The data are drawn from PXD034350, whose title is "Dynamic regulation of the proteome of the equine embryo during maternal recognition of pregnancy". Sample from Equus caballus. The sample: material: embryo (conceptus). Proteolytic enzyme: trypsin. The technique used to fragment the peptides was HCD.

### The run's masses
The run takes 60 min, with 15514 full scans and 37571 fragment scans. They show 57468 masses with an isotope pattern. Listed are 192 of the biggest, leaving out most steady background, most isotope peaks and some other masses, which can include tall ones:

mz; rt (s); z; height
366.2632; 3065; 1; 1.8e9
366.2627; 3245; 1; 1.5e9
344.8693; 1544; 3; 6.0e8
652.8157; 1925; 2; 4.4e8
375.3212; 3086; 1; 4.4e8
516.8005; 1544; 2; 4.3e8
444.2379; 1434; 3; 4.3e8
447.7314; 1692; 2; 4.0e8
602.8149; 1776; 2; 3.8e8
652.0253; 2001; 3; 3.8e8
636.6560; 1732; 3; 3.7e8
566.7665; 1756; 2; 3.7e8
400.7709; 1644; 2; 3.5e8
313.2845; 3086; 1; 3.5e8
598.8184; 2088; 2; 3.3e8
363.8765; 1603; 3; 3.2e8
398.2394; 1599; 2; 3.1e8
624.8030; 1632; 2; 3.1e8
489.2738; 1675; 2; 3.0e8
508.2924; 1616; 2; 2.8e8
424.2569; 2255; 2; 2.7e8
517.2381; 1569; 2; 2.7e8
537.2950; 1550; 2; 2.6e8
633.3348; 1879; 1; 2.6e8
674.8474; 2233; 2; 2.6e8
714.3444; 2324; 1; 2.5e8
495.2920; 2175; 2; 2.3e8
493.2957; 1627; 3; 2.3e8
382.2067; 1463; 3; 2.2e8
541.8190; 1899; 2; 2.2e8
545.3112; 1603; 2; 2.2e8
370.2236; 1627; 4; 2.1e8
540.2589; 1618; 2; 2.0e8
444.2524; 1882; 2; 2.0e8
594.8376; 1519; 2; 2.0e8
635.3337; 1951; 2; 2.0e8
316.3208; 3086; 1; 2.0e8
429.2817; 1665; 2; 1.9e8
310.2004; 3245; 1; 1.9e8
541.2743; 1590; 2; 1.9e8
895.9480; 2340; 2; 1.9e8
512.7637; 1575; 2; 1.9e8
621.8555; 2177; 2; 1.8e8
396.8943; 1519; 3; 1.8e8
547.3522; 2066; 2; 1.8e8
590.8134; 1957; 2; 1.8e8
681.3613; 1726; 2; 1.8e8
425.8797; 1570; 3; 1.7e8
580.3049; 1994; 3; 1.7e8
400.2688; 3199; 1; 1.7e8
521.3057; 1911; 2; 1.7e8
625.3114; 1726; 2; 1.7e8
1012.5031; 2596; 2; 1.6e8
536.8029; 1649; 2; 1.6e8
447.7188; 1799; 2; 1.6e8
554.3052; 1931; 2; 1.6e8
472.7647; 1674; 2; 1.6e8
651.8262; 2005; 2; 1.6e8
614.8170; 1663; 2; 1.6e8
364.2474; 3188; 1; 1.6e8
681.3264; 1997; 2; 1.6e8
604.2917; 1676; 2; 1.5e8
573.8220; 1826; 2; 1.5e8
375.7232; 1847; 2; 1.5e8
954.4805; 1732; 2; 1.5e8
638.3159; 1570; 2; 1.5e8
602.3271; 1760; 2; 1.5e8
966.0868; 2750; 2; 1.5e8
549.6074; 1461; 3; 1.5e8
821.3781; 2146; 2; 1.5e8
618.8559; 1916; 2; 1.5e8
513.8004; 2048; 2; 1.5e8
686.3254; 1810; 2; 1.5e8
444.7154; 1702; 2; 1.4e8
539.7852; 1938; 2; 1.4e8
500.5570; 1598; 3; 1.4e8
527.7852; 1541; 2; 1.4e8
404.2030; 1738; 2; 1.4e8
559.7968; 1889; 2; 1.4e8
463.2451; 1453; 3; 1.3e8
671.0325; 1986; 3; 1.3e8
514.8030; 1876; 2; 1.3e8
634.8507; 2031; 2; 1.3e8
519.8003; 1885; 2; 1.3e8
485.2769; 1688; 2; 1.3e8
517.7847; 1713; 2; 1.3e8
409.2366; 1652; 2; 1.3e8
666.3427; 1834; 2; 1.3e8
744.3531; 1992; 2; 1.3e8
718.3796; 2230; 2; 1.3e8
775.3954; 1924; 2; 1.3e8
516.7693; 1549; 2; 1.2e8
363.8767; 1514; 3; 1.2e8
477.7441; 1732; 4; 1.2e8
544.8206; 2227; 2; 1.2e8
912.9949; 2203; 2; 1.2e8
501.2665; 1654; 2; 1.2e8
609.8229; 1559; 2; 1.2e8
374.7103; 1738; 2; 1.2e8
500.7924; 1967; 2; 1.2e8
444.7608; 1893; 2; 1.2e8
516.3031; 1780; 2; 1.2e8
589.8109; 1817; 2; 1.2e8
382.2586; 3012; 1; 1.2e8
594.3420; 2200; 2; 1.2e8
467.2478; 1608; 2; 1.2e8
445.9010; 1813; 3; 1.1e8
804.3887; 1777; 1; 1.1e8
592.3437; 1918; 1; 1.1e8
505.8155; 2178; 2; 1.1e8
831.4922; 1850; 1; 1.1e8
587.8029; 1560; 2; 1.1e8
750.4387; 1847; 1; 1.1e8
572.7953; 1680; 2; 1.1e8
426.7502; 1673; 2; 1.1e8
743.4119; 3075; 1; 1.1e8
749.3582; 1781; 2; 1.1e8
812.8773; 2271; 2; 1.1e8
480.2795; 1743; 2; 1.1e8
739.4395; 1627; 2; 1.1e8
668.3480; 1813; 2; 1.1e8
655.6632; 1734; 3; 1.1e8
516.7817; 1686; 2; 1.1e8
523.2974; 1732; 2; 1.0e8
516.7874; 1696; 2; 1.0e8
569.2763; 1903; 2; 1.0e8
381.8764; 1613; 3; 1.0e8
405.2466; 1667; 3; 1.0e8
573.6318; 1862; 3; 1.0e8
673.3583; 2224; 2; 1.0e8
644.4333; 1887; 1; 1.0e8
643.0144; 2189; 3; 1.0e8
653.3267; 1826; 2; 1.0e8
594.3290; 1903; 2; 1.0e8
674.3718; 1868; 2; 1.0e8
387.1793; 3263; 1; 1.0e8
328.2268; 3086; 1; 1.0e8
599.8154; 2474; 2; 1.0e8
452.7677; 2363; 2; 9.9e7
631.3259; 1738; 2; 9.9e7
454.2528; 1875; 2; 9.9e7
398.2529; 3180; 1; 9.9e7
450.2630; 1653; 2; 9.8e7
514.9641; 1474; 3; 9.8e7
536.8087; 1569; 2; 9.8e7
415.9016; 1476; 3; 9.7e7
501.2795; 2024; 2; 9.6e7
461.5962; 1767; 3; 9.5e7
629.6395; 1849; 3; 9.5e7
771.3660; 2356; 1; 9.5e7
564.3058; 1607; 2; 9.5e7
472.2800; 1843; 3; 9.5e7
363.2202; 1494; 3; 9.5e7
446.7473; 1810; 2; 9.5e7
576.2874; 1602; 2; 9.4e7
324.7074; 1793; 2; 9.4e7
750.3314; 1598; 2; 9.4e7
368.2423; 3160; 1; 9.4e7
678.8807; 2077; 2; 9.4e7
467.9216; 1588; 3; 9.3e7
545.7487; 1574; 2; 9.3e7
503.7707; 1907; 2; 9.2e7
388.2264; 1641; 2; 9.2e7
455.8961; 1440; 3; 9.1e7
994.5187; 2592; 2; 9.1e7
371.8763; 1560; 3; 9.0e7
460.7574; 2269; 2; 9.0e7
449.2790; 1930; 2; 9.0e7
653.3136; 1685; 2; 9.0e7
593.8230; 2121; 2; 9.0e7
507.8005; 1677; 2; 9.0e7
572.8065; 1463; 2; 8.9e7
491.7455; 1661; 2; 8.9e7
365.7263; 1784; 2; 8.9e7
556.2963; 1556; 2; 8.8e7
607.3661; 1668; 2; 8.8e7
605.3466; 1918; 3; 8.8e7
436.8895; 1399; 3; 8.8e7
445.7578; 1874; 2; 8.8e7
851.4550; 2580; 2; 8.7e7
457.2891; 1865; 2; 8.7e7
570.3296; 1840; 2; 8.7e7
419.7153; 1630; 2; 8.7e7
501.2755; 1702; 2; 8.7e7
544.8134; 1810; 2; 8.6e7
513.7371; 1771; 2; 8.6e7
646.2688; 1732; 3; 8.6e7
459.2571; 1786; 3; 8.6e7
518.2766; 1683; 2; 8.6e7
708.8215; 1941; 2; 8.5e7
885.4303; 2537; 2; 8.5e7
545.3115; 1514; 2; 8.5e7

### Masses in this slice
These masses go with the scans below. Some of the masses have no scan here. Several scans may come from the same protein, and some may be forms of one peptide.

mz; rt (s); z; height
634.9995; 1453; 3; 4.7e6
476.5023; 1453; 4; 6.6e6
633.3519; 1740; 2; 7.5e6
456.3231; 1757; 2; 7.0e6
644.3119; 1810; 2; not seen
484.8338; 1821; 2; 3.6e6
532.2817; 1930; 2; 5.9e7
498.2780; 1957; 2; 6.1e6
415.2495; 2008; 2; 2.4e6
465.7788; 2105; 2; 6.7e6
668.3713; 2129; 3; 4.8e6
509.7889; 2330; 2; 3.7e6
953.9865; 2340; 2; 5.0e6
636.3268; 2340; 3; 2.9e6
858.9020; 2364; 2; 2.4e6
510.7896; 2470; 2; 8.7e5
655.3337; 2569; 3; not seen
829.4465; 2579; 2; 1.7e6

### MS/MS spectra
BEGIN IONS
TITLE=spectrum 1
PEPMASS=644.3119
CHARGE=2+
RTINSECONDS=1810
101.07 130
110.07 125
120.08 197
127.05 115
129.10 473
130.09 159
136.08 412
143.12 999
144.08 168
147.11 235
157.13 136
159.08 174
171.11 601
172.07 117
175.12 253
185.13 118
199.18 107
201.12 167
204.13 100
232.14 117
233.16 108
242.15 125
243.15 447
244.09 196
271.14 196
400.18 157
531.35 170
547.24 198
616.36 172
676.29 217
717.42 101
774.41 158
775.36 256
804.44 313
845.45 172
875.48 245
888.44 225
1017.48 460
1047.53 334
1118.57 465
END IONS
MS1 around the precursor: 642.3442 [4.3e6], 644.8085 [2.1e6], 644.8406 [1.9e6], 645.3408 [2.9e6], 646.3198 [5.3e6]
Top candidate: [+57.0215]-NVELVEGEEGR, probability 85%
From: Hexokinase-2 (HK2, A2PYL6)
Peak identities:
- 1017.48: y9
- 243.15: a2
- 775.36: y7
- 175.12: y1
- 888.44: y8
- 676.29: y6
- 547.24: y5
- 271.14: b2
- 144.08: a1
- 400.18: b3
- 172.07: b1
- 232.14: y2

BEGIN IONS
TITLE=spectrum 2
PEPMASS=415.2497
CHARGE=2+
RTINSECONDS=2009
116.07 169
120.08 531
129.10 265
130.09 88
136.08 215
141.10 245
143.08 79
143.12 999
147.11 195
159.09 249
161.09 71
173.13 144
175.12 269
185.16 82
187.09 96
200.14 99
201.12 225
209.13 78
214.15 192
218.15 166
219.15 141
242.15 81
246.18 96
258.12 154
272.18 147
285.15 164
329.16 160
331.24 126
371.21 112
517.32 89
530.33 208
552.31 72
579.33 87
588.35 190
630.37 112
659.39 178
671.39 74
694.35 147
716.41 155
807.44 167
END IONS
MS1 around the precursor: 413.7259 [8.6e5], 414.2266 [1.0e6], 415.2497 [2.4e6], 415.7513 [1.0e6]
Top candidate: [+57.0215]-LAAWLAK, probability 70%
From: Cathepsin F (CTSF, A0A9L0THH0), if the peptide is right
Peak identities:
- 143.12: a1
- 129.10: y1-H2O
- 159.09: immonium W
- 201.12: y2-NH3
- 147.11: y1
- 214.15: a2
- 588.35: y5
- 659.39: y6
- 218.15: y2
- 329.16: int AAW
- 331.24: y3
- 371.21: int AWL
- 200.14: y2-H2O
- 517.32: y4
- 130.09: y1-NH3
- 242.15: b2

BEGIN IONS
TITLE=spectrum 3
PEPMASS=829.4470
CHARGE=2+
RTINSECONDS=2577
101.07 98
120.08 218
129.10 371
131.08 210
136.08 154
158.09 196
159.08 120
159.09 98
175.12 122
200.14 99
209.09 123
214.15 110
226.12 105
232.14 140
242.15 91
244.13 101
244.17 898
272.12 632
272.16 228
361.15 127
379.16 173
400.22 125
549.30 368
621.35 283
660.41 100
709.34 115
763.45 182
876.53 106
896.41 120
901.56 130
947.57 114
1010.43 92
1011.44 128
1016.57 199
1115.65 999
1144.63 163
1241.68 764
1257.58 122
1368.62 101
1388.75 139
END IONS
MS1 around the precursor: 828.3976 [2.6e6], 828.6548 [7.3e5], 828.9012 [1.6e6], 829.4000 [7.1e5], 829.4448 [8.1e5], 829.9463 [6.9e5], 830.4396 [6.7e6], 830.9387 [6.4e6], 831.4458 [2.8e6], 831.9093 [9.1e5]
Top candidate: EPSTQPAAISFLGALR, probability 90%
From: Glucose-6-phosphate exchanger SLC37A2 (SLC37A2, A0A9L0TLV2)
Peak identities:
- 1115.65: y11
- 272.16: int AIS
- 120.08: immonium F
- 158.09: y1-NH3
- 763.45: y7
- 209.09: b2-H2O
- 175.12: y1
- 947.57: y9
- 876.53: y8
- 101.07: immonium Q
- 242.15: int LGA

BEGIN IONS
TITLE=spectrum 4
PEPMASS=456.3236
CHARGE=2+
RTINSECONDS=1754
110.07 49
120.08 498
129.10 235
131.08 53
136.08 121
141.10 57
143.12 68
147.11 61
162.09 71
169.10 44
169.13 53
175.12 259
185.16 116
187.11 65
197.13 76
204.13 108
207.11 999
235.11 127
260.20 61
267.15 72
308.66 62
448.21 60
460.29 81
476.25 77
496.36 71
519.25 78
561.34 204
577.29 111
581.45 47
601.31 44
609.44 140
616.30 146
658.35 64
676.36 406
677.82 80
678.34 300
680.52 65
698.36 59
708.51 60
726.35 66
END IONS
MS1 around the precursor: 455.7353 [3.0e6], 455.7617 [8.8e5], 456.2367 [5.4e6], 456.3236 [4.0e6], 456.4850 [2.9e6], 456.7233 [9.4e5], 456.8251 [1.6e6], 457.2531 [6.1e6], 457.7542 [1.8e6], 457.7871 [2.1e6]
Top candidate: LRLILVGK, probability 30%; else LRIILVGK, probability 30%; else LRILLVGK, probability 30%
From: GTPase, IMAP family member 6 (GIMAP6, A0A3Q2HNS7)
Peak identities for the first candidate:
- 129.10: y1-H2O
- 609.44: b5
- 204.13: y2
- 496.36: b4
- 187.11: y2-NH3
- 680.52: a6
- 147.11: y1
- 708.51: b6
- 581.45: a5

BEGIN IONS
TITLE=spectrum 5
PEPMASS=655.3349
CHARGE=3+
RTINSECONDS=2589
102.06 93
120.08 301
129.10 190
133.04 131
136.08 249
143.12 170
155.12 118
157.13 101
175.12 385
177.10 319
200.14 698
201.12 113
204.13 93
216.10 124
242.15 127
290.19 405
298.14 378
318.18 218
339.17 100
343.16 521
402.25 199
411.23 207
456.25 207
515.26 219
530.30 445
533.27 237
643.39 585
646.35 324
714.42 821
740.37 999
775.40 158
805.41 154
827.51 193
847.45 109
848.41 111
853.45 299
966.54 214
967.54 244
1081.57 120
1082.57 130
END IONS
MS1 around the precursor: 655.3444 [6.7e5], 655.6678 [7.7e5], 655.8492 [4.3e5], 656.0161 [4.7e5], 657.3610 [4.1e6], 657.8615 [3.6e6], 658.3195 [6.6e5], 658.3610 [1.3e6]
Top candidate: [+57.0215]-FLSQIESDC[+57.0215]LALQQVR, probability 70%
From: Hexokinase-2 (HK2, A2PYL6), if the peptide is right
Peak identities:
- 714.42: y6
- 643.39: y5
- 530.30: y4
- 290.19: a2
- 175.12: y1
- 646.35: b5
- 177.10: a1
- 120.08: immonium F
- 533.27: b4
- 515.26: b4-H2O
- 318.18: b2
- 402.25: y3
- 827.51: y7
- 775.40: b6
- 133.04: immonium C(cam)
- 242.15: int QI
- 216.10: int SQ
- 201.12: int LS
- 102.06: immonium E

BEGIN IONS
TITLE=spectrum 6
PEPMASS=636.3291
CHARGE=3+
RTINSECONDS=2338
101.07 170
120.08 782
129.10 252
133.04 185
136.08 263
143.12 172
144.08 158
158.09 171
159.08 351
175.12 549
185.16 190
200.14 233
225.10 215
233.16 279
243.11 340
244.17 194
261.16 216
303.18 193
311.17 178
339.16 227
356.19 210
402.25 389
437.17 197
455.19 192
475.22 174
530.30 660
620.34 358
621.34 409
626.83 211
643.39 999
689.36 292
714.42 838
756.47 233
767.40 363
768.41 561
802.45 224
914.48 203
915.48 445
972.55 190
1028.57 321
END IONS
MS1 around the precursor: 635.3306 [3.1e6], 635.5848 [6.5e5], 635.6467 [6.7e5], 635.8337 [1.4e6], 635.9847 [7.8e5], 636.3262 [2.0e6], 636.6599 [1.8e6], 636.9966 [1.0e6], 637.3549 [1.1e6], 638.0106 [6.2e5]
Top candidate: FLSQIESDC[+57.0215]LALQQVR, probability 90%
From: Hexokinase-2 (HK2, A2PYL6)
Peak identities:
- 643.39: y5
- 714.42: y6
- 120.08: immonium F
- 530.30: y4
- 175.12: y1
- 402.25: y3
- 233.16: a2
- 261.16: b2
- 356.19: int QQV
- 133.04: immonium C(cam)
- 158.09: y1-NH3
- 101.07: immonium Q

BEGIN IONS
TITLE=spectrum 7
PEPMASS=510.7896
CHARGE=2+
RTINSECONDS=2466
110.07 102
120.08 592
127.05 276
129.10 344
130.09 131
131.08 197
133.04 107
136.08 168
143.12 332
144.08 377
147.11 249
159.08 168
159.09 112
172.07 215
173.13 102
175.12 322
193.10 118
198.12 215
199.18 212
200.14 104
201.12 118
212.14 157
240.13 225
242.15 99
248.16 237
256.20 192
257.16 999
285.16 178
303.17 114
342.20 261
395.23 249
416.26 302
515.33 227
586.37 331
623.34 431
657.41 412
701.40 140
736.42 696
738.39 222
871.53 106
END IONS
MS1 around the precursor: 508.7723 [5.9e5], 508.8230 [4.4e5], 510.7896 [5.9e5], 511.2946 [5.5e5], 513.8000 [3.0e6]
Top candidate: [+57.0215]-NILIDFTK, probability 90%
From: Hexokinase-2 (HK2, A2PYL6)
Peak identities:
- 257.16: a2
- 736.42: y6
- 120.08: immonium F
- 623.34: y5
- 144.08: a1
- 129.10: y1-H2O
- 342.20: int LID
- 395.23: y3
- 147.11: y1
- 248.16: y2
- 172.07: b1
- 285.16: b2
- 130.09: y1-NH3

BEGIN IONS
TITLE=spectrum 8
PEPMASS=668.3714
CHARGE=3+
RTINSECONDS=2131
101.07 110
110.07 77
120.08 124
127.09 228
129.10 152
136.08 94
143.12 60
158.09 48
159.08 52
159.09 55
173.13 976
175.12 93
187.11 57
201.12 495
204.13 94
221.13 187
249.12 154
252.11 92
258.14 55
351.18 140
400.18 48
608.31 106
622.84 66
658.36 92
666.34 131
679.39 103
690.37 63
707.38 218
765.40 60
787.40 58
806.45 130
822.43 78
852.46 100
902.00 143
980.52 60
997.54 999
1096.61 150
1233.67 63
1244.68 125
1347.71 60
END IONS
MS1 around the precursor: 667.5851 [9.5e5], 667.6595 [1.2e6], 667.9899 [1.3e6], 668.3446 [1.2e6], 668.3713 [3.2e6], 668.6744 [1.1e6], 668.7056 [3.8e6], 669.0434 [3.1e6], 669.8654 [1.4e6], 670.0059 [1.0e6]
Top candidate: TVVSGLVNHVPLEQLQNR, probability 99%
From: Aminoacyl tRNA synthetase complex interacting multifunctional protein 1 (AIMP1, A0A9L0SAW2)
Peak identities:
- 997.54: y8
- 173.13: a2
- 201.12: b2
- 1096.61: y9
- 902.00: y16++
- 351.18: int VNH
- 101.07: immonium Q
- 852.46: y15++
- 175.12: y1
- 252.11: int NH
- 658.36: y5
- 110.07: immonium H
- 1233.67: y10
- 980.52: y8-NH3
- 1347.71: y11
- 787.40: y6
- 187.11: int VS
- 258.14: int SGL
- 158.09: y1-NH3

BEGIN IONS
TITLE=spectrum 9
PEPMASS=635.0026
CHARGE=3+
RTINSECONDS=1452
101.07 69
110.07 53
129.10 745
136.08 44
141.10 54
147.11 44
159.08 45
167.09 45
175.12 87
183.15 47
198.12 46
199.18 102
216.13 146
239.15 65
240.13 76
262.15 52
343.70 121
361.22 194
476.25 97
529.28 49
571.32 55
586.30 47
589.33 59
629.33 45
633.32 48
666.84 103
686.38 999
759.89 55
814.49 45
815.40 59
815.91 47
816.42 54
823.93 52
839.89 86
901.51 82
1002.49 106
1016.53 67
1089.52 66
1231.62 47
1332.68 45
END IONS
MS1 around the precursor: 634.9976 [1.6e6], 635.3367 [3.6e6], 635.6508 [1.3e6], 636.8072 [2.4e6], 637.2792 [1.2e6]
Top candidate: KQQSVTGSADSKPIDVSR, probability 99%
From: Aminoacyl tRNA synthetase complex interacting multifunctional protein 1 (AIMP1, A0A9L0SAW2)
Peak identities:
- 686.38: y6
- 361.22: y3
- 216.13: int SK
- 343.70: y6++
- 1002.49: b10
- 666.84: y13++
- 476.25: y4
- 175.12: y1
- 901.51: y8
- 240.13: b2-NH3
- 101.07: immonium Q
- 1016.53: y9
- 1089.52: b11
- 239.15: b2-H2O
- 589.33: y5
- 815.40: y16-NH3++
- 759.89: y15++
- 571.32: b5
- 816.42: b8
- 262.15: y2
- 823.93: y16++
- 1231.62: y12
- 198.12: int SK-H2O
- 1332.68: y13
- 814.49: y7
- 629.33: prec-NH3+++
- 159.08: int TG

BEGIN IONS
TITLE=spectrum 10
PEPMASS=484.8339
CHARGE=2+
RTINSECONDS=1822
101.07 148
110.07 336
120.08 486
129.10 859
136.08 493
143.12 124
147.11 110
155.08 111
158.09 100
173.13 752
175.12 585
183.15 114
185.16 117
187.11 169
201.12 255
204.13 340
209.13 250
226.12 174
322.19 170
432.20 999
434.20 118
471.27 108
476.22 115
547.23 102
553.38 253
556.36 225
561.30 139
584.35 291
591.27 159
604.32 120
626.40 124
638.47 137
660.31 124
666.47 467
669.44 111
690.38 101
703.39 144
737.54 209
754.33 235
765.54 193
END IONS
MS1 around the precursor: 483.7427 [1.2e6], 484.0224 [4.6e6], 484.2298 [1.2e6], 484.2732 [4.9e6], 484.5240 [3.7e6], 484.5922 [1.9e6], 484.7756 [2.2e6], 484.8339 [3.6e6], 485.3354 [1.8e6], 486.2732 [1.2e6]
Top candidate: [+57.0215]-LRLILVGK, probability 20%; else [+57.0215]-LRIILVGK, probability 20%; else [+57.0215]-LRILLVGK, probability 20%
From: GTPase, IMAP family member 6 (GIMAP6, A0A3Q2HNS7), if the peptide is right
Peak identities for the first candidate:
- 129.10: y1-H2O
- 666.47: b5
- 204.13: y2
- 553.38: b4
- 737.54: a6
- 765.54: b6
- 187.11: y2-NH3
- 638.47: a5
- 143.12: a1
- 147.11: y1

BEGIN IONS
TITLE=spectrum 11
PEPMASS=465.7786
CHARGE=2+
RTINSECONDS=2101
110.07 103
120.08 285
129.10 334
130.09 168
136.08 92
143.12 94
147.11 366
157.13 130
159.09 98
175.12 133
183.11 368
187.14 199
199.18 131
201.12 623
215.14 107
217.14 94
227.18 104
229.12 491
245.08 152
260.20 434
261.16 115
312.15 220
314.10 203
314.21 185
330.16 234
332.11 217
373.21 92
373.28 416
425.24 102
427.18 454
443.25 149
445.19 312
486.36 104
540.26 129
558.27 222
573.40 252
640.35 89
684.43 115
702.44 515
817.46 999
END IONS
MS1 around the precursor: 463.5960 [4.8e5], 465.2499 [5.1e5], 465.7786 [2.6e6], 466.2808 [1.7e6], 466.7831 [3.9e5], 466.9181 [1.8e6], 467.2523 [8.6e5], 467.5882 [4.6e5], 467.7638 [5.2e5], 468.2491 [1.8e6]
Top candidate: LDESILLK, probability 99%
From: Hexokinase-2 (HK2, A2PYL6)
Peak identities:
- 817.46: y7
- 201.12: a2
- 702.44: y6
- 229.12: b2
- 427.18: b4-H2O
- 260.20: y2
- 373.28: y3
- 147.11: y1
- 129.10: y1-H2O
- 445.19: b4
- 573.40: y5
- 330.16: a3
- 558.27: b5
- 332.11: int DES
- 314.10: int DES-H2O
- 314.21: int SIL
- 130.09: y1-NH3
- 245.08: int DE
- 443.25: int ESIL
- 199.18: int IL-CO
- 540.26: b5-H2O
- 684.43: y6-H2O
- 227.18: int IL
- 486.36: y4

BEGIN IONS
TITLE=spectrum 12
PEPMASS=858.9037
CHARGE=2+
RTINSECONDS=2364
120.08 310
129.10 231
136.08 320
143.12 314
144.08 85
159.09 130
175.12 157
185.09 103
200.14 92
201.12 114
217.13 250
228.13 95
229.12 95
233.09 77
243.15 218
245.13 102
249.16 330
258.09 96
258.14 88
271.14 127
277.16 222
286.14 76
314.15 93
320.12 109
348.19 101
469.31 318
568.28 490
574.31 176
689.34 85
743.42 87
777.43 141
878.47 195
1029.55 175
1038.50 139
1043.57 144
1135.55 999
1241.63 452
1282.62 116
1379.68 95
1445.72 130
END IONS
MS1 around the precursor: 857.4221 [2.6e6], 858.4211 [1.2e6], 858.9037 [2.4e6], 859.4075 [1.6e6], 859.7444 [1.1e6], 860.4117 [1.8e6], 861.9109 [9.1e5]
Top candidate: YSSPFPC[+57.0215]TGGEVIFR, probability 99%
From: Netrin-4 (NTN4, A0A9L0S6V9)
Peak identities:
- 1135.55: y10
- 568.28: y10++
- 136.08: immonium Y
- 120.08: immonium F
- 217.13: int PF-CO
- 878.47: y8
- 175.12: y1
- 777.43: y7
- 1038.50: y9
- 1282.62: y11
- 201.12: int EV-CO
- 320.12: b3-H2O
- 185.09: int SP
- 245.13: int PF
- 258.09: int PC[+57.0215]
- 1379.68: y12
- 229.12: int EV
- 233.09: b2-H2O
- 286.14: int GEV

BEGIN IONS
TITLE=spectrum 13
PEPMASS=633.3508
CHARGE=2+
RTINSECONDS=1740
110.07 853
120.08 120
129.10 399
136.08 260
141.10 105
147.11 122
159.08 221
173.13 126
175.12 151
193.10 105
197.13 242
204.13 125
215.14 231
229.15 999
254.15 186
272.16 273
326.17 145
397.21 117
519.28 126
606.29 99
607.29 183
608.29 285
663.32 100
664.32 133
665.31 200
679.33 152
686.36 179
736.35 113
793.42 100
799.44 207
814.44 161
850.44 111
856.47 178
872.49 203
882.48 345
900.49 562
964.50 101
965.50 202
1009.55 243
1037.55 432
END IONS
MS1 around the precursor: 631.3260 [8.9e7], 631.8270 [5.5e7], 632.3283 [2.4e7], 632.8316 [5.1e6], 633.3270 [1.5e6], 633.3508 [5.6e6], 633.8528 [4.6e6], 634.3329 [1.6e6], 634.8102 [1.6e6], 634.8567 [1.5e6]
Top candidate: NRGSSLALTHPL, probability 90%
From: Glucose-6-phosphate exchanger SLC37A2 (SLC37A2, A0A9L0TLV2)
Peak identities:
- 229.15: y2
- 110.07: immonium H
- 900.49: b9
- 1037.55: b10
- 882.48: b9-H2O
- 272.16: int SLA
- 1009.55: a10
- 197.13: int LT-H2O
- 215.14: int LT
- 799.44: b8
- 872.49: a9
- 254.15: int SLA-H2O
- 686.36: b7
- 519.28: b10++

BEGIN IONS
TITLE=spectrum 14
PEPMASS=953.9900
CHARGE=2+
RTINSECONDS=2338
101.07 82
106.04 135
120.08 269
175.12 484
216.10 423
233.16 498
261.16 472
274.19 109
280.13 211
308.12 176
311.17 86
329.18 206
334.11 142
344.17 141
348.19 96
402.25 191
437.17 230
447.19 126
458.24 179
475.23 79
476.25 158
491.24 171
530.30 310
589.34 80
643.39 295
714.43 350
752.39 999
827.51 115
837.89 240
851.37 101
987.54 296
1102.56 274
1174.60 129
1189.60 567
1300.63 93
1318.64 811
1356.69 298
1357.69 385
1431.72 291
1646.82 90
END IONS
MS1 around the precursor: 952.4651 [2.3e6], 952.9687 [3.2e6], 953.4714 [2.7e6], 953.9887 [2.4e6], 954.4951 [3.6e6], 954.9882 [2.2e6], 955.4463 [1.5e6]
The same neutral mass as scan 6, at another charge and at about the same time. Shared peaks include scan 6's b2, y1, y3, y4, y5 and y6.
Top candidate: FLSQIESDC[+57.0215]LALQQVR, probability 99%
From: Hexokinase-2 (HK2, A2PYL6)
Peak identities:
- 1318.64: y11
- 1189.60: y10
- 233.16: a2
- 175.12: y1
- 261.16: b2
- 216.10: int SQ
- 714.43: y6
- 530.30: y4
- 987.54: y8
- 643.39: y5
- 1431.72: y12
- 1102.56: y9
- 120.08: immonium F
- 329.18: int LSQ
- 402.25: y3
- 458.24: b4-H2O
- 476.25: b4
- 827.51: y7
- 274.19: y2
- 348.19: b3
- 1300.63: y11-H2O
- 1646.82: y14
- 311.17: int LSQ-H2O
- 101.07: immonium Q
- 589.34: b5

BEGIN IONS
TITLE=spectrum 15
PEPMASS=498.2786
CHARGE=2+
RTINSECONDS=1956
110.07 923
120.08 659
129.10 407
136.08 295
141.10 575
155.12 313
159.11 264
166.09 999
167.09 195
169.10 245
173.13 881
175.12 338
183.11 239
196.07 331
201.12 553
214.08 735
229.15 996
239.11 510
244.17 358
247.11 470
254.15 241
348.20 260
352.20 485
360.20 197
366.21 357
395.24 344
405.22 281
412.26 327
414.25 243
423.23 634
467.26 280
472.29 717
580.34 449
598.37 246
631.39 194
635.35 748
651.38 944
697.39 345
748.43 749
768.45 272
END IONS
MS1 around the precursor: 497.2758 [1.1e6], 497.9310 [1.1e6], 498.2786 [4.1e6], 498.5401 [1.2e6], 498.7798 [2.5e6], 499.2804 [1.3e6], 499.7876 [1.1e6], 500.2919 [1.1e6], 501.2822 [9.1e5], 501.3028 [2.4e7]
Top candidate: GSSLALTHPL, probability 99%
From: Glucose-6-phosphate exchanger SLC37A2 (SLC37A2, A0A9L0TLV2)
Peak identities:
- 229.15: y2
- 651.38: y6
- 110.07: immonium H
- 214.08: b3-H2O
- 423.23: int ALTH
- 352.20: int LTH
- 580.34: y5
- 366.21: y3
- 467.26: y4
- 348.20: y3-H2O

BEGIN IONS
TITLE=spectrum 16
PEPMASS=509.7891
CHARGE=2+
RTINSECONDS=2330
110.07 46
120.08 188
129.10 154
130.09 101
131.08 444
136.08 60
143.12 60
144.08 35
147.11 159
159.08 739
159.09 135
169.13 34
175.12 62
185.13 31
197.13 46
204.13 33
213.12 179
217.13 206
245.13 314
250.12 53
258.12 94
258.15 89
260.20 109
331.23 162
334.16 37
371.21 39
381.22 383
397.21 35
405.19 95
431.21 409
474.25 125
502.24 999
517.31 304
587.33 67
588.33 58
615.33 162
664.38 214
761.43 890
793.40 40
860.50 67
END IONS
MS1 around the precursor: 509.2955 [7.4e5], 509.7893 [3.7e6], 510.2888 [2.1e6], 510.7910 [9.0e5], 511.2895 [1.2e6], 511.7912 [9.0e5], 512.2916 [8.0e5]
Top candidate: SAVPFWAIK, probability 99%
From: Cathepsin F (CTSF, A0A9L0THH0)
Peak identities:
- 502.24: int PFWA
- 761.43: y6
- 159.08: b2
- 131.08: a2
- 431.21: int PFW
- 381.22: y6++
- 245.13: int PF
- 517.31: y4
- 664.38: y5
- 217.13: int PF-CO
- 120.08: immonium F
- 331.23: y3
- 615.33: int PFWAI
- 147.11: y1
- 129.10: y1-H2O
- 159.09: immonium W
- 260.20: y2
- 130.09: y1-NH3
- 405.19: int FWA
- 860.50: y7
- 197.13: int VP
- 371.21: int WAI
- 334.16: int FW
- 169.13: int VP-CO
- 185.13: int AI

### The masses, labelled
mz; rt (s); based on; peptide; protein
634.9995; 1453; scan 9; KQQSVTGSADSKPIDVSR; AIMP1
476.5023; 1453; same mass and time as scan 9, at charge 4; KQQSVTGSADSKPIDVSR; AIMP1
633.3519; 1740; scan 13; NRGSSLALTHPL; SLC37A2
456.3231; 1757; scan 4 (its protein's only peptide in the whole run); LRLILVGK (I or L uncertain); GIMAP6 (rests on one peptide)
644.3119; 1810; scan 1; [+57.0215]-NVELVEGEEGR; HK2
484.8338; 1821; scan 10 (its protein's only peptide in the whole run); [+57.0215]-LRLILVGK (only a guess); GIMAP6, if the peptide is right (rests on one peptide)
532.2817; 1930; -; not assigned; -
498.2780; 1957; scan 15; GSSLALTHPL; SLC37A2
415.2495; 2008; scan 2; [+57.0215]-LAAWLAK (uncertain); CTSF, if the peptide is right
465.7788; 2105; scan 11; LDESILLK; HK2
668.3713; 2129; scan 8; TVVSGLVNHVPLEQLQNR; AIMP1
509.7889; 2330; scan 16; SAVPFWAIK; CTSF
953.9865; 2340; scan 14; FLSQIESDC[+57.0215]LALQQVR; HK2
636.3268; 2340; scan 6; FLSQIESDC[+57.0215]LALQQVR; HK2
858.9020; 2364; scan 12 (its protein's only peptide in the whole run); YSSPFPC[+57.0215]TGGEVIFR; NTN4 (rests on one peptide)
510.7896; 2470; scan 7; [+57.0215]-NILIDFTK; HK2
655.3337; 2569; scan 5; [+57.0215]-FLSQIESDC[+57.0215]LALQQVR (uncertain); HK2, if the peptide is right
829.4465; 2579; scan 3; EPSTQPAAISFLGALR; SLC37A2

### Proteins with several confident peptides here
- Scans 1, 6, 7, 11 and 14: 4 peptides of Hexokinase-2 (HK2, A2PYL6). These scans cover residues 611-618, 692-702, 756-763 and 786-801 of its 917 residues. Scan 5 may belong here too.
- Scans 3, 13 and 15: 3 peptides of Glucose-6-phosphate exchanger SLC37A2 (SLC37A2, A0A9L0TLV2). These scans cover residues 278-293 and 495-506 of its 506 residues.
- Scans 8 and 9: 2 peptides of Aminoacyl tRNA synthetase complex interacting multifunctional protein 1 (AIMP1, A0A9L0SAW2). These scans cover residues 189-206 and 240-257 of its 351 residues.